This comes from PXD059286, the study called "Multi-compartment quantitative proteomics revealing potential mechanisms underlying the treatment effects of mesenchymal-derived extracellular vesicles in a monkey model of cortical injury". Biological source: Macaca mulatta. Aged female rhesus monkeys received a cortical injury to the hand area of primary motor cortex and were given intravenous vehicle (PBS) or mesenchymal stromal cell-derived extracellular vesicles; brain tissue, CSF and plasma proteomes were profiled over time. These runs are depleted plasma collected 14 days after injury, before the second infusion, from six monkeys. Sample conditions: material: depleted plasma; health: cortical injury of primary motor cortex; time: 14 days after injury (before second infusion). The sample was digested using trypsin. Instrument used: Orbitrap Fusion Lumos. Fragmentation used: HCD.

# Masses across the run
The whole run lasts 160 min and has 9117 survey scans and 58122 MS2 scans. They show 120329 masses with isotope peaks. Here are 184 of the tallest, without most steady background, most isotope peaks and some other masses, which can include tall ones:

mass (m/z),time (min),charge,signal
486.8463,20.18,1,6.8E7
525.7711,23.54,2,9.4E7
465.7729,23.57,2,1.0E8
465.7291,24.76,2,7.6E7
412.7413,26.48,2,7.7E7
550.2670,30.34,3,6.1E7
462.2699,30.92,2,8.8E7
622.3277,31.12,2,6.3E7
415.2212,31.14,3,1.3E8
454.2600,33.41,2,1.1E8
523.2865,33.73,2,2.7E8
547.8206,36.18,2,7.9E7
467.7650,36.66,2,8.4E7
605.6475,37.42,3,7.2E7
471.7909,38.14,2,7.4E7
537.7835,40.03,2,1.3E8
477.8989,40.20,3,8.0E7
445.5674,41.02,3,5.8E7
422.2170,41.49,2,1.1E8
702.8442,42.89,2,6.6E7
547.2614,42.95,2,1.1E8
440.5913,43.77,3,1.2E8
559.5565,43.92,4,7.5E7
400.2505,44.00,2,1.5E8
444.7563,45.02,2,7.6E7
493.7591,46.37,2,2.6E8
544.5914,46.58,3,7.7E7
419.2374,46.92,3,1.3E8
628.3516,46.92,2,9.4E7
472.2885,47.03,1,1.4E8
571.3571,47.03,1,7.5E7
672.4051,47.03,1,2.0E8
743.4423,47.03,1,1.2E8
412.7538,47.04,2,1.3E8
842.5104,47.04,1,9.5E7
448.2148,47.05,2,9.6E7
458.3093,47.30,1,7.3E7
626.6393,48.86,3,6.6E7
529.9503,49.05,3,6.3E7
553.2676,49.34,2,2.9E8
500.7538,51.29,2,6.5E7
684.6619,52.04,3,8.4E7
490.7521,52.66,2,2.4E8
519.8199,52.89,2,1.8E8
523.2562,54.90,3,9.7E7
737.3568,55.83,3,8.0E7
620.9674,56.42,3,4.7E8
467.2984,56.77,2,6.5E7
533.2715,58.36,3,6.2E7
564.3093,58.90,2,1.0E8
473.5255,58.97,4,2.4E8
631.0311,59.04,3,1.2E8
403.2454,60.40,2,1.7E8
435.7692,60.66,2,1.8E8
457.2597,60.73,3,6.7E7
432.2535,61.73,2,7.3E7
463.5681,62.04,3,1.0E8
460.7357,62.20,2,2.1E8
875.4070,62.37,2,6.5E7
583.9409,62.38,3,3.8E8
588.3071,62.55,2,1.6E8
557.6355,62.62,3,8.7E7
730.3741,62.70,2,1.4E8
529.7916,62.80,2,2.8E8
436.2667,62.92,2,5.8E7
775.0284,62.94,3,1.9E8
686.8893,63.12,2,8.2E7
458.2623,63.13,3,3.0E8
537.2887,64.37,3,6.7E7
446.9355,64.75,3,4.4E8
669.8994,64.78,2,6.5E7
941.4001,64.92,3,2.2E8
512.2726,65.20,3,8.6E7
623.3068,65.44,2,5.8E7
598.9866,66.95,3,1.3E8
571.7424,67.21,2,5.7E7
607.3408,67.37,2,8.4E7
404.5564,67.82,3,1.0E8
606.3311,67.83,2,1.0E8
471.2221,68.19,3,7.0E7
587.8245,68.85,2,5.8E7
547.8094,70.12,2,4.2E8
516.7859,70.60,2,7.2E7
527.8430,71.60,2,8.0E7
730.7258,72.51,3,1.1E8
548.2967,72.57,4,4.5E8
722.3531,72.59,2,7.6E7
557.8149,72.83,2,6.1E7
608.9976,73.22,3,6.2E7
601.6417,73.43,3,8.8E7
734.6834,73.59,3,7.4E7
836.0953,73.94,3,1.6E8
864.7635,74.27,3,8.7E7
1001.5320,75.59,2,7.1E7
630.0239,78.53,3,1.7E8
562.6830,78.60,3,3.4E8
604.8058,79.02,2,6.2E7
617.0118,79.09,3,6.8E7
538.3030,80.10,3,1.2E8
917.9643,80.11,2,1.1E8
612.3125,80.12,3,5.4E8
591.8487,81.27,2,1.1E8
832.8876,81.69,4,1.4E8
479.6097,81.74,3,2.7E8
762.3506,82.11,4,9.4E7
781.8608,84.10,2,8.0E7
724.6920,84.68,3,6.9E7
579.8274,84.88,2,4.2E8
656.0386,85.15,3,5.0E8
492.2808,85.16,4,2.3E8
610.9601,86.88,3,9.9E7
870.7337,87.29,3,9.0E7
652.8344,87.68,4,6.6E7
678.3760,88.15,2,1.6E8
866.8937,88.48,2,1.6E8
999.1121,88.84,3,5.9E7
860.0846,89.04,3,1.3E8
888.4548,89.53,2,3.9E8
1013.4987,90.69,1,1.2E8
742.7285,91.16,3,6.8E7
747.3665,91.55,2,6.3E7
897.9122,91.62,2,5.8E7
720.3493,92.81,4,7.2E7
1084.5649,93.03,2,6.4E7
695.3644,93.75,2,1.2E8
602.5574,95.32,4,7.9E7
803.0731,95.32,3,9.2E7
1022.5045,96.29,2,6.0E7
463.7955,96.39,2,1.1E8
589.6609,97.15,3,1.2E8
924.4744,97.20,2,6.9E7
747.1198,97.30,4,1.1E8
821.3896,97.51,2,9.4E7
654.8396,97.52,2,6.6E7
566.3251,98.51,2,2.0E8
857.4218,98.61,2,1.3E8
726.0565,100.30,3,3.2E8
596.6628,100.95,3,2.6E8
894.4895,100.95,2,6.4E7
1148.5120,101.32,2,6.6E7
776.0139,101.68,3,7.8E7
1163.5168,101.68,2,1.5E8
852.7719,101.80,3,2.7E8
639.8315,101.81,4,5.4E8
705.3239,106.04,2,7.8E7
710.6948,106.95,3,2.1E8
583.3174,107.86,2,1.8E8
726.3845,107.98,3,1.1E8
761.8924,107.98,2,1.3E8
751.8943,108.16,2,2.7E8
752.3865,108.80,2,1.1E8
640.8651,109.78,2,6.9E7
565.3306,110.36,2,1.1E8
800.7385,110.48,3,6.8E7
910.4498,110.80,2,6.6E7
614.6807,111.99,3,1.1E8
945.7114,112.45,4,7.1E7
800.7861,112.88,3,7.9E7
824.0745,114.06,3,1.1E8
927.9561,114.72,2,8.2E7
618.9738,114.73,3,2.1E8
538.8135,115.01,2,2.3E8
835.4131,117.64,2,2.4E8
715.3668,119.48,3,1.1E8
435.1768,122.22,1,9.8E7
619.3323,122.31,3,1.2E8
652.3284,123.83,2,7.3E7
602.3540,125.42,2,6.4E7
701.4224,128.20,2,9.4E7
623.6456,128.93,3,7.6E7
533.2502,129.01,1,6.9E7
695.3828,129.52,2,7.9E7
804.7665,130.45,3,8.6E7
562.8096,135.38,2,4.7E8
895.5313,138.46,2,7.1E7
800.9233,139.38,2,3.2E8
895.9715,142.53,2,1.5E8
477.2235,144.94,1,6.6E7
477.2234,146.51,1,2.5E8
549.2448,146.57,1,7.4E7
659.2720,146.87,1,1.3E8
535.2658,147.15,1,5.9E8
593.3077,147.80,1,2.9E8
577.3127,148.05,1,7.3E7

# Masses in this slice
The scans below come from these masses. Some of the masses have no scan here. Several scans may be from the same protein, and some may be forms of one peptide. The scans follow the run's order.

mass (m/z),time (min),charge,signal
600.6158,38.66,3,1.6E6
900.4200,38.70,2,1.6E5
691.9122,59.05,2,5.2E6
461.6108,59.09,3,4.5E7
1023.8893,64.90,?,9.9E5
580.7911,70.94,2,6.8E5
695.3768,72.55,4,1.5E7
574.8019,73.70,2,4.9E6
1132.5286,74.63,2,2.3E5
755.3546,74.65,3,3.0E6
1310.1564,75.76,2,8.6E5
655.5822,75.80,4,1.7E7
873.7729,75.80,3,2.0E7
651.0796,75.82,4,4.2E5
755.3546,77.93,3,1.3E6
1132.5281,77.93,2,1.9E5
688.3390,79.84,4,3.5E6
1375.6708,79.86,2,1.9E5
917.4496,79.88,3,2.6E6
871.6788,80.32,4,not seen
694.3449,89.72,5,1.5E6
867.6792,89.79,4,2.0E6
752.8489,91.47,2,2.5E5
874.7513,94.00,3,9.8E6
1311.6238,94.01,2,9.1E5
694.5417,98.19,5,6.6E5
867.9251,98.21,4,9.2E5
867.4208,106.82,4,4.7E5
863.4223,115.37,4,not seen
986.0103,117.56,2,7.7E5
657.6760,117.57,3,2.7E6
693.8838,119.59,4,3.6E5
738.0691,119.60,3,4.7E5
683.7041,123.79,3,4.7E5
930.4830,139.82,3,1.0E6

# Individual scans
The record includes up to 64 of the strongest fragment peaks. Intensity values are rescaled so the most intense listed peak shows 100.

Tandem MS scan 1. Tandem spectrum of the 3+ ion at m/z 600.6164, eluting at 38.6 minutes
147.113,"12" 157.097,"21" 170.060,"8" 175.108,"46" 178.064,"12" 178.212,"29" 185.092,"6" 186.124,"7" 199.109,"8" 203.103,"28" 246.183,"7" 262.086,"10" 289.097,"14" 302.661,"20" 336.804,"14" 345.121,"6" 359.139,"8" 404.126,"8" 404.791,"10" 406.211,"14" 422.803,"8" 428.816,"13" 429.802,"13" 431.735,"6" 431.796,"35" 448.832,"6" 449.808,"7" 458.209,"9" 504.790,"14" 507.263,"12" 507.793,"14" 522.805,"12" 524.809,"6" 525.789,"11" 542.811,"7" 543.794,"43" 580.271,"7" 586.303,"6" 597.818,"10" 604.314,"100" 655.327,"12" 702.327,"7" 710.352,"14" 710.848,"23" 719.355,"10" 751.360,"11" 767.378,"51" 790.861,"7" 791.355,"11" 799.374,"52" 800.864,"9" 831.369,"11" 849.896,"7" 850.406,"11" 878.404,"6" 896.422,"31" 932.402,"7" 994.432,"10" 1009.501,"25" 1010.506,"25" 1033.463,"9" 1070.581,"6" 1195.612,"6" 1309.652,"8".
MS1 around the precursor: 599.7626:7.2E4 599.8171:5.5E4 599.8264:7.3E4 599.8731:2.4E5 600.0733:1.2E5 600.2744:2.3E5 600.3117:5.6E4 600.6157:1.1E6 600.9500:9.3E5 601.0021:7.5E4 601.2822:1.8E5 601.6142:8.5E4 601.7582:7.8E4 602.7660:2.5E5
Shortlist:
#1 TTC[+57.0215]QDGKLEYPTC[+57.0215]VK | 0.99
Fragment annotation: y1 (147.113), a2 (175.108), b2-H2O (185.092), GK internal (186.124), PT internal (199.109), b2 (203.103), y2 (246.183), TC[+57.0215] internal (262.086), C[+57.0215]Q internal (289.097), y5(2+) (302.661), b3-H2O (345.121), PTC[+57.0215] internal (359.139), C[+57.0215]QD internal (404.126), y3 (406.211), PTC[+57.0215]V internal (458.209), y4 (507.263), y5-H2O (586.303), y10(2+) (597.818), y5 (604.314), y11(2+) (655.327), y12-H2O(2+) (710.352), y12-NH3(2+) (710.848), y12(2+) (719.355), y6 (767.378), y13-NH3(2+) (790.861), y13(2+) (799.374), y14(2+) (849.896), y14(2+)+i (850.406), y7-H2O (878.404), y7 (896.422), y8 (1009.501), y8+i (1010.506), b9 (1033.463), y11 (1309.652)

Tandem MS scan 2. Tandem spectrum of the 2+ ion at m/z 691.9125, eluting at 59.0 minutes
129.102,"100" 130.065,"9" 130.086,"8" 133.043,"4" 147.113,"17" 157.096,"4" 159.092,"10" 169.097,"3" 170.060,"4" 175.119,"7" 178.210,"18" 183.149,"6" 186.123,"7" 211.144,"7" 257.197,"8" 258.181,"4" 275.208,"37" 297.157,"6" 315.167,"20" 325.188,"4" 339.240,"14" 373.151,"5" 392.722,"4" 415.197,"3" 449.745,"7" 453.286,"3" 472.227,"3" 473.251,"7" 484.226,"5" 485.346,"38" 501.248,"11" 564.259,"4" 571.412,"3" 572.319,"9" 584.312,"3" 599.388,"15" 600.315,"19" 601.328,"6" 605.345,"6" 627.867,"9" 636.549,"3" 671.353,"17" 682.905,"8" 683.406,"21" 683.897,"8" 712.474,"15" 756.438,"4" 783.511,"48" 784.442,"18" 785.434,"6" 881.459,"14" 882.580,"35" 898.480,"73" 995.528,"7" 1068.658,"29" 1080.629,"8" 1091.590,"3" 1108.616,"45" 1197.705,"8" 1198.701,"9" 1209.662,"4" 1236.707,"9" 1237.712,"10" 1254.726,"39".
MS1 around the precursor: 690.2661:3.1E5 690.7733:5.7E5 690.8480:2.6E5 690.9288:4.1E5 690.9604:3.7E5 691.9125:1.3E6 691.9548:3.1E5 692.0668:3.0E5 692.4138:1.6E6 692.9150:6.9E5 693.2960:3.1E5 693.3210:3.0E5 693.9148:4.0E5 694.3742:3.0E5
Shortlist:
#1 KGEWVALNPLKK | 0.99
Fragment annotation: y1-H2O (129.102), y1-NH3 (130.086), y1 (147.113), imm(W) (159.092), b2-NH3 (169.097), PL-CO internal (183.149), b2 (186.123), PL internal (211.144), y2-H2O (257.197), y2-NH3 (258.181), y2 (275.208), b3-H2O (297.157), b3 (315.167), LNP internal (325.188), PLK internal (339.240), GEW internal (373.151), b7(2+) (392.722), EWV internal (415.197), b8(2+) (449.745), NPLK internal (453.286), a4 (473.251), b4-NH3 (484.226), y4 (485.346), b4 (501.248), a5 (572.319), y5 (599.388), b5 (600.315), y11(2+) (627.867), b6 (671.353), precursor-H2O(2+) (682.905), precursor-NH3(2+) (683.406), y6 (712.474), a7 (756.438), y7 (783.511), b7 (784.442), b8-NH3 (881.459), y8 (882.580), b8 (898.480), b9 (995.528), y9 (1068.658), a10 (1080.629), b10-NH3 (1091.590), b10 (1108.616), y10 (1197.705), y10+i (1198.701), b11 (1236.707), b11+i (1237.712), y11 (1254.726)

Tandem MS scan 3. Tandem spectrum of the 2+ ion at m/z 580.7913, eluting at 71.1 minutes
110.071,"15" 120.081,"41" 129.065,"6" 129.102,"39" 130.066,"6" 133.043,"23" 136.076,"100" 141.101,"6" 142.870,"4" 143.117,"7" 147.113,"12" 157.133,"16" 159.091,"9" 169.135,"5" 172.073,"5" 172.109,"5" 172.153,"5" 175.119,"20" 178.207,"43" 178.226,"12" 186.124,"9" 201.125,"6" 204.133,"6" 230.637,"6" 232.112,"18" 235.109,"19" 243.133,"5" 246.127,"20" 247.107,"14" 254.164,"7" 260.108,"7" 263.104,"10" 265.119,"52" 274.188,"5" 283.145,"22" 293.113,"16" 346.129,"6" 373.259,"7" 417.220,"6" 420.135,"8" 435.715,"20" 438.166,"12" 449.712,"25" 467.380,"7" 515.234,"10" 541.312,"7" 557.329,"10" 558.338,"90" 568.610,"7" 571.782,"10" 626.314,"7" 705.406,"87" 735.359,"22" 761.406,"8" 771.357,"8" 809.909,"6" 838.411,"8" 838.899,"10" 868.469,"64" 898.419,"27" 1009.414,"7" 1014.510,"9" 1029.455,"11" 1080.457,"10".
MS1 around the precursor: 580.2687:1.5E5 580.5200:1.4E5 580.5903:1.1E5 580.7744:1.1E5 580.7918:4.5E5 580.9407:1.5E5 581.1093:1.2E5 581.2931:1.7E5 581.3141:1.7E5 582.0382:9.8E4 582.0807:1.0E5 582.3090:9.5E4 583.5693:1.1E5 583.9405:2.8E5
Shortlist:
#1 EYYFGQVVR | 0.99
Fragment annotation: imm(F) (120.081), imm(Y) (136.076), y1 (175.119), a2 (265.119), y2 (274.188), b2 (293.113), y3 (373.259), b3-H2O (438.166), y5-NH3 (541.312), y5 (558.338), precursor-H2O(2+) (571.782), y6 (705.406), y7 (868.469), y8-NH3 (1014.510)

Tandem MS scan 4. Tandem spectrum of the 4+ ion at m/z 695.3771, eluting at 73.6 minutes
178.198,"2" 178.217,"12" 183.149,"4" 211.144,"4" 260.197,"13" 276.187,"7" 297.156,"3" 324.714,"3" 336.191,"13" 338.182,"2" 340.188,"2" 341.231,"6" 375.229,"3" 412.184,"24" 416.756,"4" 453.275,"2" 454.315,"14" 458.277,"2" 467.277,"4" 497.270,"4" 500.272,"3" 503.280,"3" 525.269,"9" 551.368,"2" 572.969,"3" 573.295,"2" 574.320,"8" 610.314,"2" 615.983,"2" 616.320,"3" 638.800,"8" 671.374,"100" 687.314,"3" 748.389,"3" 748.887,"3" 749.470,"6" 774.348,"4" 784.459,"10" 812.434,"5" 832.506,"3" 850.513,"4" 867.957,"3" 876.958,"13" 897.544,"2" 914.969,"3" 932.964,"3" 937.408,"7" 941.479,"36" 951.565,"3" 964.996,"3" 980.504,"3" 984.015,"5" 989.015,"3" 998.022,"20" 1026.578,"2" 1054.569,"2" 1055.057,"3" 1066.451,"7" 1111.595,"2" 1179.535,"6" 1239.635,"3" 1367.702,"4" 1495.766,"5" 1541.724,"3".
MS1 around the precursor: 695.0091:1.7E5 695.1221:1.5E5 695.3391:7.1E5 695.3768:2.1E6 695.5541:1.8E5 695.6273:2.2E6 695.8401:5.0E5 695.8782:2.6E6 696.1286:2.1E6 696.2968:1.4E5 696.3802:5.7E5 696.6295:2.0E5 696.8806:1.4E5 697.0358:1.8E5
Shortlist:
#1 ALRLPPTTTC[+57.0215]QQQKEELLPAQDIK | 0.99
Fragment annotation: LP-CO internal (183.149), LP internal (211.144), y2 (260.197), b5(2+) (276.187), PAQ internal (297.156), b6(2+) (324.714), y6(2+) (336.191), b3 (341.231), y3 (375.229), PAQD internal (412.184), b8-H2O(2+) (416.756), b4 (454.315), b9-H2O(2+) (467.277), KEEL internal (500.272), y4 (503.280), PAQDI internal (525.269), b5 (551.368), y5 (574.320), y6 (671.374), b13(2+) (748.389), b13(2+)+i (748.887), b7 (749.470), y7 (784.459), b14(2+) (812.434), b8-H2O (832.506), b8 (850.513), b15-H2O(2+) (867.957), b15(2+) (876.958), y8 (897.544), b16-NH3(2+) (932.964), b16(2+) (941.479), b9 (951.565), y16(2+) (964.996), b17-H2O(2+) (989.015), b17(2+) (998.022), y9 (1026.578), b18(2+) (1054.569), b10 (1111.595), b12 (1367.702), b13 (1495.766)

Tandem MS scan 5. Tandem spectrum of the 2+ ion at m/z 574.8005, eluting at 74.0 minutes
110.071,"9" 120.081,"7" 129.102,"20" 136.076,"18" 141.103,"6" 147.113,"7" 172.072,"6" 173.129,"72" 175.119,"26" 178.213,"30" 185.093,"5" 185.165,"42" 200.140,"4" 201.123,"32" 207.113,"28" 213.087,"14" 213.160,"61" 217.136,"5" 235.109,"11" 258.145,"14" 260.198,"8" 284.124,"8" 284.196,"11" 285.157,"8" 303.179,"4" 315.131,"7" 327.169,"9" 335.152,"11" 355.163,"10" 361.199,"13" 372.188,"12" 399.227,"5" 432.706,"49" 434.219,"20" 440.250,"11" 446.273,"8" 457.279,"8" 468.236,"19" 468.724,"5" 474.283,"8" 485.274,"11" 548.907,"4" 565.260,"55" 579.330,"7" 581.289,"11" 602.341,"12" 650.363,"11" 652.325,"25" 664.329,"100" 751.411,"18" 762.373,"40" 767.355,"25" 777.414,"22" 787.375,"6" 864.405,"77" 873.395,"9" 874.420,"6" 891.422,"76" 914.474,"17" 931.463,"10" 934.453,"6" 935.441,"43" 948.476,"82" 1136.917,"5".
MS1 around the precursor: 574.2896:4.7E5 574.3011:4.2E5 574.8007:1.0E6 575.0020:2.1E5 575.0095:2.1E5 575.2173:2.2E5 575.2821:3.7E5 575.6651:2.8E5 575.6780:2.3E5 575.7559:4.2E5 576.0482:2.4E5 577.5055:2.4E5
Shortlist:
#1 SLGNIVMVC[+57.0215]R | 0.99
Fragment annotation: a2 (173.129), y1 (175.119), b2 (201.123), b3 (258.145), LGN internal (285.157), y2 (335.152), b4-NH3 (355.163), b4 (372.188), y3 (434.219), a5 (457.279), b5 (485.274), y4 (565.260), y5 (664.329), y6 (777.414), y7-NH3 (874.420), y8 (948.476)
Probably mixed in: VLAPDAFVC[+57.0215]R, 2+, precursor 574.30. Ions: b2 (213.160), b3 (284.196), y4 (581.289), y5 (652.325), y6 (767.355), y7 (864.405), y8 (935.441)

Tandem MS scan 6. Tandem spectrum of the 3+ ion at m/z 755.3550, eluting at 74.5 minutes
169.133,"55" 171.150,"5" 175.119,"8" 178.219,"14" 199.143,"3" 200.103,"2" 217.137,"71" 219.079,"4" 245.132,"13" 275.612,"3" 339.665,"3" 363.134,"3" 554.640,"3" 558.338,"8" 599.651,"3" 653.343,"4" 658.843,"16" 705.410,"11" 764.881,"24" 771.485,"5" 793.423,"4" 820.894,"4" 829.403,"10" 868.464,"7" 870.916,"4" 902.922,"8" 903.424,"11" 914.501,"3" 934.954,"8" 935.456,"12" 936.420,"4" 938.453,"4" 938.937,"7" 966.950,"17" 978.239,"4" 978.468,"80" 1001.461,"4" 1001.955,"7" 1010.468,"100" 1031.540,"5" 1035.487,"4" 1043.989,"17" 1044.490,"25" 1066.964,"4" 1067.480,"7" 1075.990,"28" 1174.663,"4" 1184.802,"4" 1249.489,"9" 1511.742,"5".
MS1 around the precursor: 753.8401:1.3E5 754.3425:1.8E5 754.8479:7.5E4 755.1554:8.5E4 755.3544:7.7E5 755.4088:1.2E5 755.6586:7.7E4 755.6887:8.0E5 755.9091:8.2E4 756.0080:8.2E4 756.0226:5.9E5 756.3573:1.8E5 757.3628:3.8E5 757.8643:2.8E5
Compared with scan 3, the neutral mass is about 1103.48 Da heavier. The peaks in common include that scan's y1, y5, y6 and y7.
Shortlist:
#1 IMSGAM[+15.9949]EPDREYYFGQVVR | 0.99
Fragment annotation: VV-CO internal (171.150), y1 (175.119), VV internal (199.143), a2 (217.137), MS internal (219.079), b2 (245.132), SGAM[+15.9949] internal (363.134), y5 (558.338), y10(2+) (658.843), y6 (705.410), y12(2+) (764.881), y13-NH3(2+) (820.894), y13(2+) (829.403), y7 (868.464), y14(2+) (902.922), y14(2+)+i (903.424), y16-CH4SO(2+) (934.954), y16-CH4SO(2+)+i (935.456), y15(2+) (938.453), y16(2+) (966.950), y17-CH4SO(2+) (978.468), y17-H2O(2+) (1001.461), y17-NH3(2+) (1001.955), y17(2+) (1010.468), y8 (1031.540), y18-CH4SO(2+) (1043.989), y18-CH4SO(2+)+i (1044.490), y18-NH3(2+) (1067.480), y18(2+) (1075.990), y12-NH3 (1511.742)

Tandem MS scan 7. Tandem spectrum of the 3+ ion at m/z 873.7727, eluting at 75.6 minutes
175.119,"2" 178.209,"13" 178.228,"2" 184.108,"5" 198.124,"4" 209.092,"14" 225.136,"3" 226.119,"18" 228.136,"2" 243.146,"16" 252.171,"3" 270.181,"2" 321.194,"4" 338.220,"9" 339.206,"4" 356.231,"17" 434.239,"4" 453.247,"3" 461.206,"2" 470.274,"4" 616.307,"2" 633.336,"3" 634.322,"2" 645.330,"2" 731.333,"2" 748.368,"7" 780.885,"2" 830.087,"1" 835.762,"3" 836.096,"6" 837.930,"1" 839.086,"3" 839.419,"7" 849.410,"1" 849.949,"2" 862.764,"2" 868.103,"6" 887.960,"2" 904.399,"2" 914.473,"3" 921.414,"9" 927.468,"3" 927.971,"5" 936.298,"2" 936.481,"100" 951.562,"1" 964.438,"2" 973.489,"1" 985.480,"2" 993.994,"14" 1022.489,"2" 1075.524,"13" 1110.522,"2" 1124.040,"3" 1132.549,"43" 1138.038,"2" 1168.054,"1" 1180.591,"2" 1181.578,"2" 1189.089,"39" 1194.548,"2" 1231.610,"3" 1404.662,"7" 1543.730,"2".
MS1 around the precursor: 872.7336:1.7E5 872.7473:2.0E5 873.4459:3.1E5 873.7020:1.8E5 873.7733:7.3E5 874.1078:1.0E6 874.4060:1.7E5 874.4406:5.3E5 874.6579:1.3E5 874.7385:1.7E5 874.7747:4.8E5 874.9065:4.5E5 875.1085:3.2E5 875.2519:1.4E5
Shortlist:
#1 NKLNYDPTIRPIC[+57.0215]LPC[+57.0215]TEGTTR | 0.99
Fragment annotation: y1 (175.119), b2-H2O (225.136), b2-NH3 (226.119), LN internal (228.136), b2 (243.146), b3-H2O (338.220), b3-NH3 (339.206), b3 (356.231), y4 (434.239), b4-NH3 (453.247), y8(2+) (461.206), b4 (470.274), b5-NH3 (616.307), b5 (633.336), b6-NH3 (731.333), b6 (748.368), y13(2+) (780.885), y21(3+) (835.762), y21(3+)+i (836.096), b14(2+) (849.949), precursor-NH3(3+) (868.103), y15(2+) (887.960), y8-NH3 (904.399), y8 (921.414), y16-H2O(2+) (927.468), y16-NH3(2+) (927.971), y16(2+) (936.481), y17-NH3(2+) (985.480), y17(2+) (993.994), y18(2+) (1075.524), y19-NH3(2+) (1124.040), y19(2+) (1132.549), y20-NH3(2+) (1180.591), y20(2+) (1189.089), y12 (1404.662), y13-NH3 (1543.730)

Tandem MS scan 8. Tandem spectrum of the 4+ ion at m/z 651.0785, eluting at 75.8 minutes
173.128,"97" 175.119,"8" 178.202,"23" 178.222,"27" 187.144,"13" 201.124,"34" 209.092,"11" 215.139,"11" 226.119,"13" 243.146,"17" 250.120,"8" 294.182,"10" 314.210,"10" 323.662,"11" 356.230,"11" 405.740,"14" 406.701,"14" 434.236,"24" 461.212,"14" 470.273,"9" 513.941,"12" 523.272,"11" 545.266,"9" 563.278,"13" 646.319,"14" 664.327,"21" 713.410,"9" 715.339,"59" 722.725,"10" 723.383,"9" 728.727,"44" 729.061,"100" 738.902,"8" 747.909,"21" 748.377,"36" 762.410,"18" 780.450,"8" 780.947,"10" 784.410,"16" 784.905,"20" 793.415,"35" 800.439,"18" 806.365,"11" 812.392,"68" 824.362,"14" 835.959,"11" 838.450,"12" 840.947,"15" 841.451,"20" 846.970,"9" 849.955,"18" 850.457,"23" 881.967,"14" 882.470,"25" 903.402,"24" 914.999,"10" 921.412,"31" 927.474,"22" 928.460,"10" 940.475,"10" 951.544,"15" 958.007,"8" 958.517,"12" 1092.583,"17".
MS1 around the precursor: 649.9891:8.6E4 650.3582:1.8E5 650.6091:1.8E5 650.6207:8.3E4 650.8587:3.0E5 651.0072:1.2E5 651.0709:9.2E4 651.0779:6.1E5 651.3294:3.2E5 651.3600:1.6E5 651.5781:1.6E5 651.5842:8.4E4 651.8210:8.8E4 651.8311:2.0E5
Relative to scan 7, the neutral mass is about 18.01 Da lighter. Shared peaks include scan 7's b2, b3, b4, y1, y4, y8 and y8(2+). Moved by the same mass, divided by the ion's charge: that scan's b14(2+) to 840.947, y16(2+) to 927.474.
Shortlist:
#1 NKLNYDPT[-18.0106]IRPIC[+57.0215]LPC[+57.0215]TEGTTR | 0.75
Fragment annotation: y1 (175.119), b2-NH3 (226.119), b2 (243.146), PT[-18.0106]I internal (294.182), y6-H2O(2+) (323.662), b3 (356.230), y4 (434.236), y8(2+) (461.212), b4 (470.273), b13(3+) (523.272), y5-H2O (545.266), y5 (563.278), y6-H2O (646.319), y6 (664.327), b13(2+) (784.410), b13(2+)+i (784.905), y7 (824.362), b14(2+) (840.947), b14(2+)+i (841.451), y8-H2O (903.402), y8 (921.412), y16(2+) (927.474), b8 (928.460)

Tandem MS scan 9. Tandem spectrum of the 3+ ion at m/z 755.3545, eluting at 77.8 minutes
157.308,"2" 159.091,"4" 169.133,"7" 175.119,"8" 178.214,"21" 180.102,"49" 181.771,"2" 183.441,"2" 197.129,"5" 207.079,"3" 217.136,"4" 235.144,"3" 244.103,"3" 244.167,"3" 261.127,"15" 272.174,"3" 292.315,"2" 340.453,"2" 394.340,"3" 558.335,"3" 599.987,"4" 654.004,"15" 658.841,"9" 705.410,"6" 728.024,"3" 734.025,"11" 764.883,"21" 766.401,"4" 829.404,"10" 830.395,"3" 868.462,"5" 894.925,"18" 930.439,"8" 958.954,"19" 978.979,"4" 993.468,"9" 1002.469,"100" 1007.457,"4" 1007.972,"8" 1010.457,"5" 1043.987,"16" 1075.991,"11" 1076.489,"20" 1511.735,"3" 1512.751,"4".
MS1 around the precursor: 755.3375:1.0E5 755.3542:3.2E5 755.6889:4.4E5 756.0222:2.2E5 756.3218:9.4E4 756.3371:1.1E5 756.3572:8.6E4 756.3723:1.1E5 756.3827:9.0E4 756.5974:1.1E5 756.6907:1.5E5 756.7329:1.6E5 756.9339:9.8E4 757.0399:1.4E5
The same precursor as scan 6, but 3 min later. A modification may sit on another residue here, which would move the fragments between the two sites. The peaks in common include scan 6's y1, y5, y6, y7, y10(2+), y12(2+), y13(2+) and y18(2+).
Shortlist:
#1 IM[+15.9949]SGAMEPDREYYFGQVVR | 0.99
Fragment annotation: y1 (175.119), b2-CH4SO (197.129), b2 (261.127), y5 (558.335), y10(2+) (658.841), y6 (705.410), precursor-CH4SO(3+) (734.025), y12(2+) (764.883), y13(2+) (829.404), y7 (868.462), y14(2+) (894.925), y15(2+) (930.439), y16(2+) (958.954), y17-H2O(2+) (993.468), y17(2+) (1002.469), y18-CH4SO(2+) (1043.987), y18(2+) (1075.991), y18(2+)+i (1076.489), y12-NH3 (1511.735), y12-NH3+i (1512.751)

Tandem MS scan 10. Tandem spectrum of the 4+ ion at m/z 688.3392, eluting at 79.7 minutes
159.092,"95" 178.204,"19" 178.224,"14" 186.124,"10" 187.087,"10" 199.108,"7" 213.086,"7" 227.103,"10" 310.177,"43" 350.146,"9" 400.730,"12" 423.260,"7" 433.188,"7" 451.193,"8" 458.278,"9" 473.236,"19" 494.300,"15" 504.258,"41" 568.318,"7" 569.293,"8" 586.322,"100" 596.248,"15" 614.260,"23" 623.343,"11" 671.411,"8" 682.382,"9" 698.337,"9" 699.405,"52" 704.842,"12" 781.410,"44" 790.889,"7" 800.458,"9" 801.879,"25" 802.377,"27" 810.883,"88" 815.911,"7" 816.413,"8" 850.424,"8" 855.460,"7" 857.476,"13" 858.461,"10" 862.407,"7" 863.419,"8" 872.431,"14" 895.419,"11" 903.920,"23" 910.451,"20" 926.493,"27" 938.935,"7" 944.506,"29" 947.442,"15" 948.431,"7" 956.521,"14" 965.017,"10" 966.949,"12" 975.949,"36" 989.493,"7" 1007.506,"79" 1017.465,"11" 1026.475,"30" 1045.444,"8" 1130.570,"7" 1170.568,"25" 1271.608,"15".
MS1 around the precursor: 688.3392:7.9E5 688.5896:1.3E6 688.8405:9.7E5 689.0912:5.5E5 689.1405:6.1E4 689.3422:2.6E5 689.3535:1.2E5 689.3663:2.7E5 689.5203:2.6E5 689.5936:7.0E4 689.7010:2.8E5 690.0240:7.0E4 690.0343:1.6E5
Shortlist:
#1 KNTEILTGSWPDHTYPEGTEAIYK | 0.99
Fragment annotation: imm(W) (159.092), PE-CO internal (199.108), PD internal (213.086), PE internal (227.103), y2 (310.177), PDH internal (350.146), b7(2+) (400.730), y3 (423.260), PDHT internal (451.193), b4 (473.236), y4 (494.300), y9(2+) (504.258), b5-H2O (568.318), b5-NH3 (569.293), b5 (586.322), PDHTY internal (614.260), y5 (623.343), a6 (671.411), b6-NH3 (682.382), b6 (699.405), y12(2+) (704.842), y7 (781.410), b14(2+) (790.889), b7 (800.458), y14-H2O(2+) (801.879), y14-NH3(2+) (802.377), y14(2+) (810.883), b8 (857.476), b15-H2O(2+) (863.419), b15(2+) (872.431), y15-NH3(2+) (895.419), y15(2+) (903.920), y8 (910.451), b9-H2O (926.493), y16-NH3(2+) (938.935), b9 (944.506), y16(2+) (947.442), y17-H2O(2+) (966.949), y17(2+) (975.949), y9-H2O (989.493), y9 (1007.506), y18-H2O(2+) (1017.465), y18(2+) (1026.475), y10 (1170.568), y11 (1271.608)

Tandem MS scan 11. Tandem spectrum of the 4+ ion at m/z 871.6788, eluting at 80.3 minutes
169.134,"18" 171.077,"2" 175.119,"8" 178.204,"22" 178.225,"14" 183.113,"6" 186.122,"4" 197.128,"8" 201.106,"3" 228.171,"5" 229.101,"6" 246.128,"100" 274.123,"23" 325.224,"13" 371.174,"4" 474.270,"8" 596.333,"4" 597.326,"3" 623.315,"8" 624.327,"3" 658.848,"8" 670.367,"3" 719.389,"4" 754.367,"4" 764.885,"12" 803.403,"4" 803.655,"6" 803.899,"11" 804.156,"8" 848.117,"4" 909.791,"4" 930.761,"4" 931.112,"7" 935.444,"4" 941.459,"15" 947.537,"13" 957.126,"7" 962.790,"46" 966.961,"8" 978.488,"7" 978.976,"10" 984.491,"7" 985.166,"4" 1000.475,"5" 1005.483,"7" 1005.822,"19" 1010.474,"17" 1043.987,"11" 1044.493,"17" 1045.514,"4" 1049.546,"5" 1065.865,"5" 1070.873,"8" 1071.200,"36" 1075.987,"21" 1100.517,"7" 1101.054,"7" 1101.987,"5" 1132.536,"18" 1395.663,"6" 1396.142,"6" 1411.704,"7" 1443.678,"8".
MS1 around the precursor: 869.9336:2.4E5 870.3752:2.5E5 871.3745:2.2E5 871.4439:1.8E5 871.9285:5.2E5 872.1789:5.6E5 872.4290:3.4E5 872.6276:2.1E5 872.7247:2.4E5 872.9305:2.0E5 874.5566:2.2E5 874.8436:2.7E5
Against scan 6, the neutral mass is about 1219.64 Da heavier. Recurring here: that scan's y1, y10(2+), y12(2+), y16(2+), y17(2+) and y18(2+).
Shortlist:
#1 C[+57.0215]LPVKPPENGKIMSGAM[+15.9949]EPDREYYFGQVVR | 0.90
Fragment annotation: PV-CO internal (169.134), y1 (175.119), GK internal (186.122), PV internal (197.128), VK internal (228.171), a2 (246.128), b2 (274.123), PVK internal (325.224), b3 (371.174), PPENGK internal (623.315), y10(2+) (658.848), y12(2+) (764.885), y28(4+) (803.403), y28(4+)+i (803.655), y28(4+)+2i (803.899), y28(4+)+3i (804.156), y25(3+) (962.790), y16(2+) (966.961), b18(2+) (978.488), y26(3+) (1005.483), y26(3+)+i (1005.822), y17(2+) (1010.474), y18-CH4SO(2+) (1043.987), y18-CH4SO(2+)+i (1044.493), y28(3+) (1070.873), y18(2+) (1075.987), y19(2+) (1132.536), y25(2+) (1443.678)

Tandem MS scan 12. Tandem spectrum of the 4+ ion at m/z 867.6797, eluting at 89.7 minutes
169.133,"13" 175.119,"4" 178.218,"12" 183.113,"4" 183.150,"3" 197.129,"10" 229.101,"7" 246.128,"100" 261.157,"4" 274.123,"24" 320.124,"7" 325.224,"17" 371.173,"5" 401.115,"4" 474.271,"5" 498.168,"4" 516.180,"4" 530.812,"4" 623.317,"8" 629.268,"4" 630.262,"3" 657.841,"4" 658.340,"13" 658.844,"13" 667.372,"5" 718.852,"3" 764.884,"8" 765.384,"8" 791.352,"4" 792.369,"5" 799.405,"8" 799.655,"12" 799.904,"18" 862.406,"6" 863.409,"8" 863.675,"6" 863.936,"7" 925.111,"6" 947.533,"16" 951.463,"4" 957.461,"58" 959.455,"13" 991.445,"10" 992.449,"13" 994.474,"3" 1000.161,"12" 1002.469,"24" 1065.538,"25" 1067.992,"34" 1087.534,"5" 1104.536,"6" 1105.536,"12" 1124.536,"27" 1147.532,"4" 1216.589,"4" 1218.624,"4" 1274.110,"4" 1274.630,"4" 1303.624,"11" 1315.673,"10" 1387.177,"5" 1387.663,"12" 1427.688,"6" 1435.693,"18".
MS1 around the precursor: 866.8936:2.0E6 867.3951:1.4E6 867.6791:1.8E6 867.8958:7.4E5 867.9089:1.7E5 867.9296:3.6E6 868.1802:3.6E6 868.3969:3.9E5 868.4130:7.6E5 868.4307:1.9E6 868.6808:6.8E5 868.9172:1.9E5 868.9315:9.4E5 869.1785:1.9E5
Against scan 11, this peptide measures about 16.00 Da lighter. Shared peaks include scan 11's b2, b3, y1, y10(2+) and y12(2+). Shifted by that mass, divided by the ion's charge: that scan's y17(2+) to 1002.469, y18(2+) to 1067.992, y19(2+) to 1124.536, y25(2+) to 1435.693, y25(3+) to 957.461.
Shortlist:
#1 C[+57.0215]LPVKPPENGKIMSGAMEPDREYYFGQVVR | 0.90
Fragment annotation: PV-CO internal (169.133), y1 (175.119), PV internal (197.129), a2 (246.128), b2 (274.123), PVK internal (325.224), b3 (371.173), PPENGK internal (623.317), y10(2+) (658.844), b12(2+) (667.372), y12(2+) (764.884), y12(2+)+i (765.384), y28(4+) (799.405), y28(4+)+i (799.655), y28(4+)+2i (799.904), y24(3+) (925.111), y25(3+) (957.461), y26(3+) (1000.161), y17(2+) (1002.469), y28(3+) (1065.538), y18(2+) (1067.992), y19(2+) (1124.536), y22(2+) (1274.110), y24(2+) (1387.177), y25(2+) (1435.693)

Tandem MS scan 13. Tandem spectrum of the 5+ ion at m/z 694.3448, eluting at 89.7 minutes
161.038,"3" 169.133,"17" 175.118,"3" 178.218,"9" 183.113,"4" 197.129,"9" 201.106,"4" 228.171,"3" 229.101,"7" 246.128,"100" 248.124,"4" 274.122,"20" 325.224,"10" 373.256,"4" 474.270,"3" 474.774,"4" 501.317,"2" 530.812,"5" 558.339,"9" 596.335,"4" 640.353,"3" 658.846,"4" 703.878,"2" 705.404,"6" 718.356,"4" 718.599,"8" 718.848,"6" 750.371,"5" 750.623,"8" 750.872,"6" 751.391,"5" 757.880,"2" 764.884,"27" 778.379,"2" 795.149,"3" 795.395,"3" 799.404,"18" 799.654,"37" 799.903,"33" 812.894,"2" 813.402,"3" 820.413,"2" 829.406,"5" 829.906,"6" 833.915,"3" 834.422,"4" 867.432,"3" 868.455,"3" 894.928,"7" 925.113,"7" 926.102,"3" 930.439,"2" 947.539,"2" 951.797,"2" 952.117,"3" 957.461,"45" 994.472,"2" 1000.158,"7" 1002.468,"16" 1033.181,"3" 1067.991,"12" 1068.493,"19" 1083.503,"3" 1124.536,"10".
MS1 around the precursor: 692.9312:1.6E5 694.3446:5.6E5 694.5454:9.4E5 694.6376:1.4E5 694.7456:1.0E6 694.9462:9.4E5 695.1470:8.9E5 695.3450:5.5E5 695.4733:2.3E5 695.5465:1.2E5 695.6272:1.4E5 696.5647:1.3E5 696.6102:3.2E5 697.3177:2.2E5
Same neutral mass as scan 12, in a different charge state and at about the same time. The peaks in common include that scan's y10(2+), y12(2+), y17(2+), y18(2+), y19(2+), y24(3+), y25(3+) and y26(3+).
Shortlist:
#1 C[+57.0215]LPVKPPENGKIMSGAMEPDREYYFGQVVR | 0.99
Fragment annotation: PV-CO internal (169.133), y1 (175.118), PV internal (197.129), VK internal (228.171), a2 (246.128), b2 (274.122), PVK internal (325.224), y3 (373.256), y4 (501.317), y5 (558.339), y10(2+) (658.846), y6 (705.404), y12(2+) (764.884), y13-H2O(2+) (820.413), y13(2+) (829.406), y13(2+)+i (829.906), b23(3+) (867.432), y14(2+) (894.928), y24(3+) (925.113), y15(2+) (930.439), y25(3+) (957.461), y26(3+) (1000.158), y17(2+) (1002.468), y27(3+) (1033.181), y18(2+) (1067.991), y18(2+)+i (1068.493), y19(2+) (1124.536)

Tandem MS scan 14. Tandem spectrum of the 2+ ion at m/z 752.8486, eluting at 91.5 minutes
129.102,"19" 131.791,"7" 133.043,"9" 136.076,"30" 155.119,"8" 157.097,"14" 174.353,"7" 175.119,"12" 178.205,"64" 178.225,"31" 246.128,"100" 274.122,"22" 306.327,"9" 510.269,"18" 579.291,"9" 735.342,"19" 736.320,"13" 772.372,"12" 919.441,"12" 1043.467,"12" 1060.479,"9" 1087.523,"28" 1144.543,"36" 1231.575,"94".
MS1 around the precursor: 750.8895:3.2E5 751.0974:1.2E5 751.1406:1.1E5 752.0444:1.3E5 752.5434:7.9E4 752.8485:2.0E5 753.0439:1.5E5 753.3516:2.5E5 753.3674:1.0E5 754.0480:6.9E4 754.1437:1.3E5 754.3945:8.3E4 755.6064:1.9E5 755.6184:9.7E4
Shortlist:
#1 C[+57.0215]ISGPAFFYTGER | 0.99
Fragment annotation: a1 (133.043), imm(Y) (136.076), y1 (175.119), a2 (246.128), b2 (274.122), b9 (1043.467), y9 (1087.523), y10 (1144.543), y11 (1231.575)

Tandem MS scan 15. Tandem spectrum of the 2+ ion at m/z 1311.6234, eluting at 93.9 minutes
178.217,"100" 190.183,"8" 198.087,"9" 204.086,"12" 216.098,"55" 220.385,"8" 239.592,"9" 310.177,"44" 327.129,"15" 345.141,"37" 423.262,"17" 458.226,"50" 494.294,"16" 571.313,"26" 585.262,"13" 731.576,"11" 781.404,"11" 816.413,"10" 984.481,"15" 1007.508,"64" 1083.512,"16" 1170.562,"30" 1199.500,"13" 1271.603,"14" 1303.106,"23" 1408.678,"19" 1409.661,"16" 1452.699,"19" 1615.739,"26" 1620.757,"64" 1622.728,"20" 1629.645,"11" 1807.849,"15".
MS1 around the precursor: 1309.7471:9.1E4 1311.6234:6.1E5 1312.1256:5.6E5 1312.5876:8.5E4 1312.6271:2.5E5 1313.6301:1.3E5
Against scan 10, this peptide measures about 128.10 Da lighter. Shared peaks include scan 10's y2, y3, y4, y7, y9, y10 and y11. Moved by the same mass: that scan's b4 to 345.141 (b3 here), b5 to 458.226 (b4 here), b6 to 571.313 (b5 here), b9 to 816.413 (b8 here).
Shortlist:
#1 NTEILTGSWPDHTYPEGTEAIYK | 0.99
Fragment annotation: b2-H2O (198.087), b2 (216.098), y2 (310.177), b3-H2O (327.129), b3 (345.141), y3 (423.262), b4 (458.226), y4 (494.294), b5 (571.313), y7 (781.404), b8 (816.413), b9-H2O (984.481), y9 (1007.508), y10 (1170.562), y11 (1271.603), precursor-NH3(2+) (1303.106), y12 (1408.678), b14 (1615.739), y14 (1620.757)

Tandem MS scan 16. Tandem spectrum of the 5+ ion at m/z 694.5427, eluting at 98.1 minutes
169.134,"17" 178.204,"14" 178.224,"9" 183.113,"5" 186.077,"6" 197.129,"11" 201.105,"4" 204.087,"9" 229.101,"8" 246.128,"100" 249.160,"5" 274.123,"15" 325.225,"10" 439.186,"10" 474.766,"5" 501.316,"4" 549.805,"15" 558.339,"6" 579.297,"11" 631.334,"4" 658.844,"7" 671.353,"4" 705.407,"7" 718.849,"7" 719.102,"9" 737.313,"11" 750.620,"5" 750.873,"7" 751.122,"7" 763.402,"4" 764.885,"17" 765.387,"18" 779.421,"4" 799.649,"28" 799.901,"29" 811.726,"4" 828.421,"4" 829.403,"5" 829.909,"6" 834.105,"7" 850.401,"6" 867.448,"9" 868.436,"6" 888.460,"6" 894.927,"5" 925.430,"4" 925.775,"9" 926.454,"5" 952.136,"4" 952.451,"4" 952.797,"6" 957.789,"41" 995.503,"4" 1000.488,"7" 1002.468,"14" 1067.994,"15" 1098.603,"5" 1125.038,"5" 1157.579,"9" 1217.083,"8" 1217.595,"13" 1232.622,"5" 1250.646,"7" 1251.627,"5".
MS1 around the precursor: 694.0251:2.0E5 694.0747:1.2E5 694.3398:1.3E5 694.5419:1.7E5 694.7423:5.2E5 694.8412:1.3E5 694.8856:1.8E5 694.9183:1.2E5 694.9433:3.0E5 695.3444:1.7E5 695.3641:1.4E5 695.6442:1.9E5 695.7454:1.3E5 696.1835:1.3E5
Compared with scan 12, this peptide measures about 0.99 Da heavier. The peaks in common include that scan's b2, y10(2+), y12(2+), y17(2+) and y18(2+). Shifted by that mass, divided by the ion's charge: scan 12's y24(3+) to 925.430, y25(3+) to 957.789, y26(3+) to 1000.488.
Shortlist:
#1 C[+57.0215]LPVKPPEN[+0.9840]GKIMSGAMEPDREYYFGQVVR | 0.65
Fragment annotation: a2 (246.128), b2 (274.123), PVK internal (325.225), PPEN[+0.9840] internal (439.186), y4 (501.316), y5 (558.339), y10(2+) (658.844), y6 (705.407), y12(2+) (764.885), y12(2+)+i (765.387), y21(3+) (811.726), y13(2+) (829.403), y13(2+)+i (829.909), y14(2+) (894.927), y24(3+) (925.430), y25(3+) (957.789), y26(3+) (1000.488), y17(2+) (1002.468), y18(2+) (1067.994), y21(2+) (1217.083), y21(2+)+i (1217.595)

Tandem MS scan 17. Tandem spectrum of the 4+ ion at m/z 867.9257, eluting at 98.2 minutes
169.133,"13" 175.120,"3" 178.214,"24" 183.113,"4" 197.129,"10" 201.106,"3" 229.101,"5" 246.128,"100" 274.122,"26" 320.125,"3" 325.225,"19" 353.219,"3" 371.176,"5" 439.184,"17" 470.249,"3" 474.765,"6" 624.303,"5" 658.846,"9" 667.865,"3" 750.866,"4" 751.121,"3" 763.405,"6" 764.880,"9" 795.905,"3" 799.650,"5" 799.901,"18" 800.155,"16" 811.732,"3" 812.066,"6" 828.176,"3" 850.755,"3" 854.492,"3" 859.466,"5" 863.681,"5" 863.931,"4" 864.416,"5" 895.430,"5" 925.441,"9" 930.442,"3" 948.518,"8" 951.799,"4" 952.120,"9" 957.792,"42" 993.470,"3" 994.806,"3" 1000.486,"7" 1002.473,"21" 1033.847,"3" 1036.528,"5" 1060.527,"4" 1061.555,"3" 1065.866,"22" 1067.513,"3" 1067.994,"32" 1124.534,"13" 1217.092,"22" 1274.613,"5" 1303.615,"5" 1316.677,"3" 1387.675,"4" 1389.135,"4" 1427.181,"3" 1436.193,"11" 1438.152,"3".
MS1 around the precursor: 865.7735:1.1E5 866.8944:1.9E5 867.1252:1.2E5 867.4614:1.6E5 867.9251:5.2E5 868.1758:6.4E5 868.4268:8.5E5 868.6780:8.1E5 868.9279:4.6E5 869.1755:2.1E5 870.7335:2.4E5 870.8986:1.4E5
Against scan 12, this peptide measures about 0.98 Da heavier. Shared peaks include scan 12's b2, b3, y1, y10(2+), y12(2+), y17(2+), y18(2+) and y19(2+). Moved by the same mass, divided by the ion's charge: that scan's b12(2+) to 667.865, y22(2+) to 1274.613, y24(3+) to 925.441, y25(2+) to 1436.193, y25(3+) to 957.792.
Shortlist:
#1 C[+57.0215]LPVKPPEN[+0.9840]GKIMSGAMEPDREYYFGQVVR | 0.90
Fragment annotation: PV-CO internal (169.133), y1 (175.120), PV internal (197.129), a2 (246.128), b2 (274.122), PVK internal (325.225), b3 (371.176), PPEN[+0.9840] internal (439.184), b4 (470.249), PPEN[+0.9840]GK internal (624.303), y10(2+) (658.846), b12(2+) (667.865), y12(2+) (764.880), y28(4+) (799.650), y28(4+)+i (799.901), y28(4+)+2i (800.155), y21(3+) (811.732), y21(3+)+i (812.066), precursor-NH3(4+) (863.681), precursor-NH3(4+)+i (863.931), y24(3+) (925.441), y15(2+) (930.442), y25(3+) (957.792), y17-H2O(2+) (993.470), y26(3+) (1000.486), y17(2+) (1002.473), b9 (1036.528), y28(3+) (1065.866), y18(2+) (1067.994), y19(2+) (1124.534), y21(2+) (1217.092), y22(2+) (1274.613), y10 (1316.677), y25-H2O(2+) (1427.181), y25(2+) (1436.193)

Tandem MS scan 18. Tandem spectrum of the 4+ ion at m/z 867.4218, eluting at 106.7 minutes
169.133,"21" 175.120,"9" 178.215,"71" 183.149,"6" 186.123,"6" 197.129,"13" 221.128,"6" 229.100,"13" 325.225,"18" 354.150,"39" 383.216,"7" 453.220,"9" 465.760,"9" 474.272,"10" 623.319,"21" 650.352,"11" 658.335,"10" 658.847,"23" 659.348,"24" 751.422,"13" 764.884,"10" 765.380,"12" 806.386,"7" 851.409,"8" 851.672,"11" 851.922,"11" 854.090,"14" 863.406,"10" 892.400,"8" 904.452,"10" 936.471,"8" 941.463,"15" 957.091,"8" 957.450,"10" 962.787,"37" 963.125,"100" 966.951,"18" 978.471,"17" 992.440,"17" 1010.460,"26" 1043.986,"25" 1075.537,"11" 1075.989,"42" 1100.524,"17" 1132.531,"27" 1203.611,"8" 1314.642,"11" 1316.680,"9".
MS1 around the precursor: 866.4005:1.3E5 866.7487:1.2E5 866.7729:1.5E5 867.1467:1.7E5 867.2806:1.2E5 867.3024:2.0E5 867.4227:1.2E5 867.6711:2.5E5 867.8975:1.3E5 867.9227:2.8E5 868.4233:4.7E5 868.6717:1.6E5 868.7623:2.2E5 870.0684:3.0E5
Shortlist:
#1 C[+39.9949]LPVKPPENGKIMSGAM[+15.9949]EPDREYYFGQVVR | 0.35
Fragment annotation: y1 (175.120), a2 (229.100), PVK internal (325.225), b3 (354.150), b4 (453.220), PPENGK internal (623.319), b12-NH3(2+) (650.352), b12(2+) (658.847), b12(2+)+i (659.348), y12(2+) (764.884), y12(2+)+i (765.380), b8 (904.452), y25(3+) (962.787), y25(3+)+i (963.125), y16(2+) (966.951), y17-CH4SO(2+) (978.471), y17(2+) (1010.460), b10 (1075.537), b20(2+) (1075.989), y19-CH4SO(2+) (1100.524), y19(2+) (1132.531), b11 (1203.611), b12 (1316.680)

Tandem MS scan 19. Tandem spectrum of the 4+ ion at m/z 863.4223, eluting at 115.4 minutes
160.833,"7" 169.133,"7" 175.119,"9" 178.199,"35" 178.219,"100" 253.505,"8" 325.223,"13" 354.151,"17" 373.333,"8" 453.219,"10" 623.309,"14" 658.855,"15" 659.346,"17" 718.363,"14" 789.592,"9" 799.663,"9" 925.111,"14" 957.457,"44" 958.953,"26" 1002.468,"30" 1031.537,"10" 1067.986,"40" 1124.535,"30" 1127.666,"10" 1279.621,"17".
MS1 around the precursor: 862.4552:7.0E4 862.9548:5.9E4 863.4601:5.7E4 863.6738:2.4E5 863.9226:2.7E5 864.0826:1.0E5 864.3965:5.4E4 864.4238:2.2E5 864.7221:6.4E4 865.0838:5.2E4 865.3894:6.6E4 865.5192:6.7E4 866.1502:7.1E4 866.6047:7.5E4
Shortlist:
#1 C[+39.9949]LPVKPPENGKIMSGAMEPDREYYFGQVVR | 0.35
Fragment annotation: y1 (175.119), PVK internal (325.223), b3 (354.151), b4 (453.219), b12(2+) (658.855), y24(3+) (925.111), y25(3+) (957.457), y16(2+) (958.953), y17(2+) (1002.468), y8 (1031.537), b20(2+) (1067.986), y19(2+) (1124.535)

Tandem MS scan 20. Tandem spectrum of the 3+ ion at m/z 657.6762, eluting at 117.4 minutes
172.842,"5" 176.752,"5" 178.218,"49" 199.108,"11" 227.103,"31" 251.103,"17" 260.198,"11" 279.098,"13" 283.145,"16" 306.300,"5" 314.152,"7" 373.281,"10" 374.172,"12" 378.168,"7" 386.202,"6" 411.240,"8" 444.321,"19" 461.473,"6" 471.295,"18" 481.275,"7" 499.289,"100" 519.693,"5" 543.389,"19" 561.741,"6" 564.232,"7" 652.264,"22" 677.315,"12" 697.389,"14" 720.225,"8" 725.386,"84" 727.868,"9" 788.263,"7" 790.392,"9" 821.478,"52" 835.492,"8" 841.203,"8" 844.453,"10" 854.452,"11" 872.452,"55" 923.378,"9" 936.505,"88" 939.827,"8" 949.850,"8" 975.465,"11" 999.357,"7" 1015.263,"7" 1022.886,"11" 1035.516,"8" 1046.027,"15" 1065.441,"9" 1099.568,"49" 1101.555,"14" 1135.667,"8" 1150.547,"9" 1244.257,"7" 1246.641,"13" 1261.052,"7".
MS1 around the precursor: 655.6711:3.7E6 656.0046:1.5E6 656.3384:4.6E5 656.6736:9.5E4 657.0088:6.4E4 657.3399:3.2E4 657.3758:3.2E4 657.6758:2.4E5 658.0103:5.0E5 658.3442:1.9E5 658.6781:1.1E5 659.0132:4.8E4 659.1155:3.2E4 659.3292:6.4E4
Shortlist:
#1 KEAGIPEFYDYDVALIK | 0.99
Fragment annotation: PE-CO internal (199.108), PE internal (227.103), YD-CO internal (251.103), y2 (260.198), YD internal (279.098), y3 (373.281), PEF internal (374.172), YDV internal (378.168), b4 (386.202), y7(2+) (411.240), y4 (444.321), a5 (471.295), b5-H2O (481.275), b5 (499.289), y5 (543.389), PEFYD internal (652.264), a7 (697.389), b7 (725.386), y12-H2O(2+) (727.868), y7 (821.478), a8 (844.453), b8-H2O (854.452), b8 (872.452), y8 (936.505), b9 (1035.516), y9 (1099.568), b10 (1150.547), y10 (1246.641)

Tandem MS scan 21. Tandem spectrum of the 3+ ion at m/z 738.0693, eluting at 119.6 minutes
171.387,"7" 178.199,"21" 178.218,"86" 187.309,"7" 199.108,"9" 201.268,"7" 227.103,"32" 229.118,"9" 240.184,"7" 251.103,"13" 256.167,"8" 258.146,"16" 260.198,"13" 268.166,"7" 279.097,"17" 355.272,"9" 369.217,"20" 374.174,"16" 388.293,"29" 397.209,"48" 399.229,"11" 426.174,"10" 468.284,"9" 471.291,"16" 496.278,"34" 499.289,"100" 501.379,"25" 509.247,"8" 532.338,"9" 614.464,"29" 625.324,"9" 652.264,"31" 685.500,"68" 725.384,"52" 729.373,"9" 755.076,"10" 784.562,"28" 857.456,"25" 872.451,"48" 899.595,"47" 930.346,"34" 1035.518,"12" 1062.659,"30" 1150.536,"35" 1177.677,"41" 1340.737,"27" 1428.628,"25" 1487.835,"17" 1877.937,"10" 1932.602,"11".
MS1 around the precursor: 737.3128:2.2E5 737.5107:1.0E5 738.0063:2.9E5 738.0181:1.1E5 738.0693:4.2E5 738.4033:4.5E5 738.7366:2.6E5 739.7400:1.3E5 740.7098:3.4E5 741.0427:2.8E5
Compared with scan 20, this peptide measures about 241.18 Da heavier. The peaks in common include scan 20's b5, b7, b8, b9, b10 and y2. Moved by the same mass: that scan's y3 to 614.464 (y5 here), y4 to 685.500 (y6 here), y5 to 784.562 (y7 here), y7 to 1062.659 (y9 here), y8 to 1177.677 (y10 here).
Shortlist:
#1 KEAGIPEFYDYDVALIKLK | 0.99
Fragment annotation: PE-CO internal (199.108), PE internal (227.103), YD-CO internal (251.103), b2 (258.146), y2 (260.198), GIP internal (268.166), YD internal (279.097), LIK internal (355.272), PEF internal (374.174), y3 (388.293), GIPE internal (397.209), a5 (471.291), b5 (499.289), y4 (501.379), b9-H2O(2+) (509.247), y5 (614.464), PEFYD internal (652.264), y6 (685.500), b7 (725.384), y7 (784.562), y14(2+) (857.456), b8 (872.451), y8 (899.595), b9 (1035.518), y9 (1062.659), b10 (1150.536), y10 (1177.677), y11 (1340.737), b12 (1428.628), y12 (1487.835)

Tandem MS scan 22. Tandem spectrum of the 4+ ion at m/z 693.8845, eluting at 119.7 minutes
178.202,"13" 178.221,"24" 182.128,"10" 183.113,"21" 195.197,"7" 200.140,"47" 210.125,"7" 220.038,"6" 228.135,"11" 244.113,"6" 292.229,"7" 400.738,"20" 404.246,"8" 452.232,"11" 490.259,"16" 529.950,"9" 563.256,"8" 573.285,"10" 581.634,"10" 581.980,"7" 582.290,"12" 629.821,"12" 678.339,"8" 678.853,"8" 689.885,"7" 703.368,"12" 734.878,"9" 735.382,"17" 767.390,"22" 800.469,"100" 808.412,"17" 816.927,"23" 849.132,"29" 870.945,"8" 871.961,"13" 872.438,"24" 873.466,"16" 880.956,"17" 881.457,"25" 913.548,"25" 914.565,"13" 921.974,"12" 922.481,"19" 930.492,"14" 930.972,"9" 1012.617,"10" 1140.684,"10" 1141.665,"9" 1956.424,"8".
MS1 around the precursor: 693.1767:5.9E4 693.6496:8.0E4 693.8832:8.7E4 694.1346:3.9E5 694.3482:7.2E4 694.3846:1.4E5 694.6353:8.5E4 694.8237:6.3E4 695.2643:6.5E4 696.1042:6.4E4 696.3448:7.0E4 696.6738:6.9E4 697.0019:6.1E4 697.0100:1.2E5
Shortlist:
#1 QVPAHARDFHVNLFQVLPWLKEK | 0.90
Fragment annotation: a2 (200.140), b2-H2O (210.125), b2 (228.135), y6(2+) (400.738), y3 (404.246), b11(2+) (629.821), b12-NH3(2+) (678.339), b13-NH3(2+) (734.878), y6 (800.469), b14-NH3(2+) (808.412), b14(2+) (816.927), y21(3+) (849.132), b15-H2O(2+) (871.961), b15-NH3(2+) (872.438), b15(2+) (880.956), b15(2+)+i (881.457), y7 (913.548), b16-NH3(2+) (921.974), b16-NH3(2+)+i (922.481), b16(2+) (930.492), y8 (1012.617), y9 (1140.684)

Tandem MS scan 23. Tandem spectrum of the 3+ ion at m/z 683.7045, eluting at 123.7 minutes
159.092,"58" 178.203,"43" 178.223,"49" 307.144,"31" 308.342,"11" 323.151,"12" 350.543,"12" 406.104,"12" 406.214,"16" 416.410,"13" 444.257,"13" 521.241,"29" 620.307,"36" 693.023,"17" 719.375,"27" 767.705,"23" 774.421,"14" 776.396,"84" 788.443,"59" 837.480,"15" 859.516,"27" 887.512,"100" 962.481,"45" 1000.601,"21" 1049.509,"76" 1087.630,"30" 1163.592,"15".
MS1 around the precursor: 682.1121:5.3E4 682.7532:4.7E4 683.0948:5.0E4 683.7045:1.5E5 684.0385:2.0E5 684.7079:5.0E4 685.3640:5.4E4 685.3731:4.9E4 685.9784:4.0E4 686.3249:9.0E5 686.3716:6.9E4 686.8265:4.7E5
Shortlist:
#1 SRFIQVGVISWGVVDVC[+57.0215]K | 0.99
Fragment annotation: imm(W) (159.092), y2 (307.144), y3 (406.214), b8(2+) (444.257), y4 (521.241), y5 (620.307), y6 (719.375), y7 (776.396), b7 (788.443), a8 (859.516), b8 (887.512), y8 (962.481), b9 (1000.601), y9 (1049.509), b10 (1087.630)

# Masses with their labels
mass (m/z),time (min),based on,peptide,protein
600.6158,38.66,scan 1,TTC[+57.0215]QDGKLEYPTC[+57.0215]VK,a variant or close relative of CFH
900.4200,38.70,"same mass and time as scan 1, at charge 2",TTC[+57.0215]QDGKLEYPTC[+57.0215]VK,a variant or close relative of CFH
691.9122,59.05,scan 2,KGEWVALNPLKK,CFH
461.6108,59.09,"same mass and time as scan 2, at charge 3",KGEWVALNPLKK,CFH
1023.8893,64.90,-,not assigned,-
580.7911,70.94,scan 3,EYYFGQVVR,CFH
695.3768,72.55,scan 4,ALRLPPTTTC[+57.0215]QQQKEELLPAQDIK,Complement C2 (F6YJW2)
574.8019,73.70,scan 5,SLGNIVMVC[+57.0215]R,CFH
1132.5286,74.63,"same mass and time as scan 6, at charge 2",IMSGAM[+15.9949]EPDREYYFGQVVR,a variant or close relative of CFH
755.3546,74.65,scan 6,IMSGAM[+15.9949]EPDREYYFGQVVR,a variant or close relative of CFH
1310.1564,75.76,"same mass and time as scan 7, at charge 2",NKLNYDPTIRPIC[+57.0215]LPC[+57.0215]TEGTTR,Complement C2 (F6YJW2)
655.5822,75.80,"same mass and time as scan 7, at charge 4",NKLNYDPTIRPIC[+57.0215]LPC[+57.0215]TEGTTR,Complement C2 (F6YJW2)
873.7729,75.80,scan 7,NKLNYDPTIRPIC[+57.0215]LPC[+57.0215]TEGTTR,Complement C2 (F6YJW2)
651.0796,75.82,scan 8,NKLNYDPT[-18.0106]IRPIC[+57.0215]LPC[+57.0215]TEGTTR (uncertain),"Complement C2 (F6YJW2), if the peptide is right"
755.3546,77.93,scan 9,IM[+15.9949]SGAMEPDREYYFGQVVR,a variant or close relative of CFH
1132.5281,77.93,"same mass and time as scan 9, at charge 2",IM[+15.9949]SGAMEPDREYYFGQVVR,a variant or close relative of CFH
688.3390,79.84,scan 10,KNTEILTGSWPDHTYPEGTEAIYK,CFH
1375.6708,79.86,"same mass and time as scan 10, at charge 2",KNTEILTGSWPDHTYPEGTEAIYK,CFH
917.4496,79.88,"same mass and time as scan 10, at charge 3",KNTEILTGSWPDHTYPEGTEAIYK,CFH
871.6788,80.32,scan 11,C[+57.0215]LPVKPPENGKIMSGAM[+15.9949]EPDREYYFGQVVR,a variant or close relative of CFH
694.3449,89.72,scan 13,C[+57.0215]LPVKPPENGKIMSGAMEPDREYYFGQVVR,a variant or close relative of CFH
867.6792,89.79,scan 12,C[+57.0215]LPVKPPENGKIMSGAMEPDREYYFGQVVR,a variant or close relative of CFH
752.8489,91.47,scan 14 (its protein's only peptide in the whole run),C[+57.0215]ISGPAFFYTGER,Meprin A subunit (A0A8J8YQC1) (rests on one peptide)
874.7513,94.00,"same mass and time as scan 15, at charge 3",NTEILTGSWPDHTYPEGTEAIYK,CFH
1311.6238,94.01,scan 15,NTEILTGSWPDHTYPEGTEAIYK,CFH
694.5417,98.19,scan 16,C[+57.0215]LPVKPPEN[+0.9840]GKIMSGAMEPDREYYFGQVVR (uncertain),"a variant or close relative of CFH, if the peptide is right"
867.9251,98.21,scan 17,C[+57.0215]LPVKPPEN[+0.9840]GKIMSGAMEPDREYYFGQVVR,a variant or close relative of CFH
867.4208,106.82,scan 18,C[+39.9949]LPVKPPENGKIMSGAM[+15.9949]EPDREYYFGQVVR (only a guess),"a variant or close relative of CFH, if the peptide is right"
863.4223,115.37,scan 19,C[+39.9949]LPVKPPENGKIMSGAMEPDREYYFGQVVR (only a guess),"a variant or close relative of CFH, if the peptide is right"
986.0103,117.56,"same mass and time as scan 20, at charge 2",KEAGIPEFYDYDVALIK,Complement C2 (F6YJW2)
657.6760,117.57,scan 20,KEAGIPEFYDYDVALIK,Complement C2 (F6YJW2)
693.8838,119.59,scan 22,QVPAHARDFHVNLFQVLPWLKEK,Complement C2 (F6YJW2)
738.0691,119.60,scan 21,KEAGIPEFYDYDVALIKLK,Complement C2 (F6YJW2)
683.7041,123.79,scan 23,SRFIQVGVISWGVVDVC[+57.0215]K,Complement C2 (F6YJW2)
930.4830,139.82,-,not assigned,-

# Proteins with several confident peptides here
- Scans 1, 2, 3, 5, 6, 9, 10, 11, 12, 13, 15 and 17: 8 peptides of Complement factor H (CFH, H9H3P6) or of its close relatives. Scans 16, 18 and 19 may belong here too.
- Scans 4, 7, 20, 21, 22 and 23: 6 peptides of Complement C2 (C2, F6YJW2). These scans cover residues 1066-1130, 1210-1227 and 1234-1256 of its 1265 residues. Scan 8 may belong here too.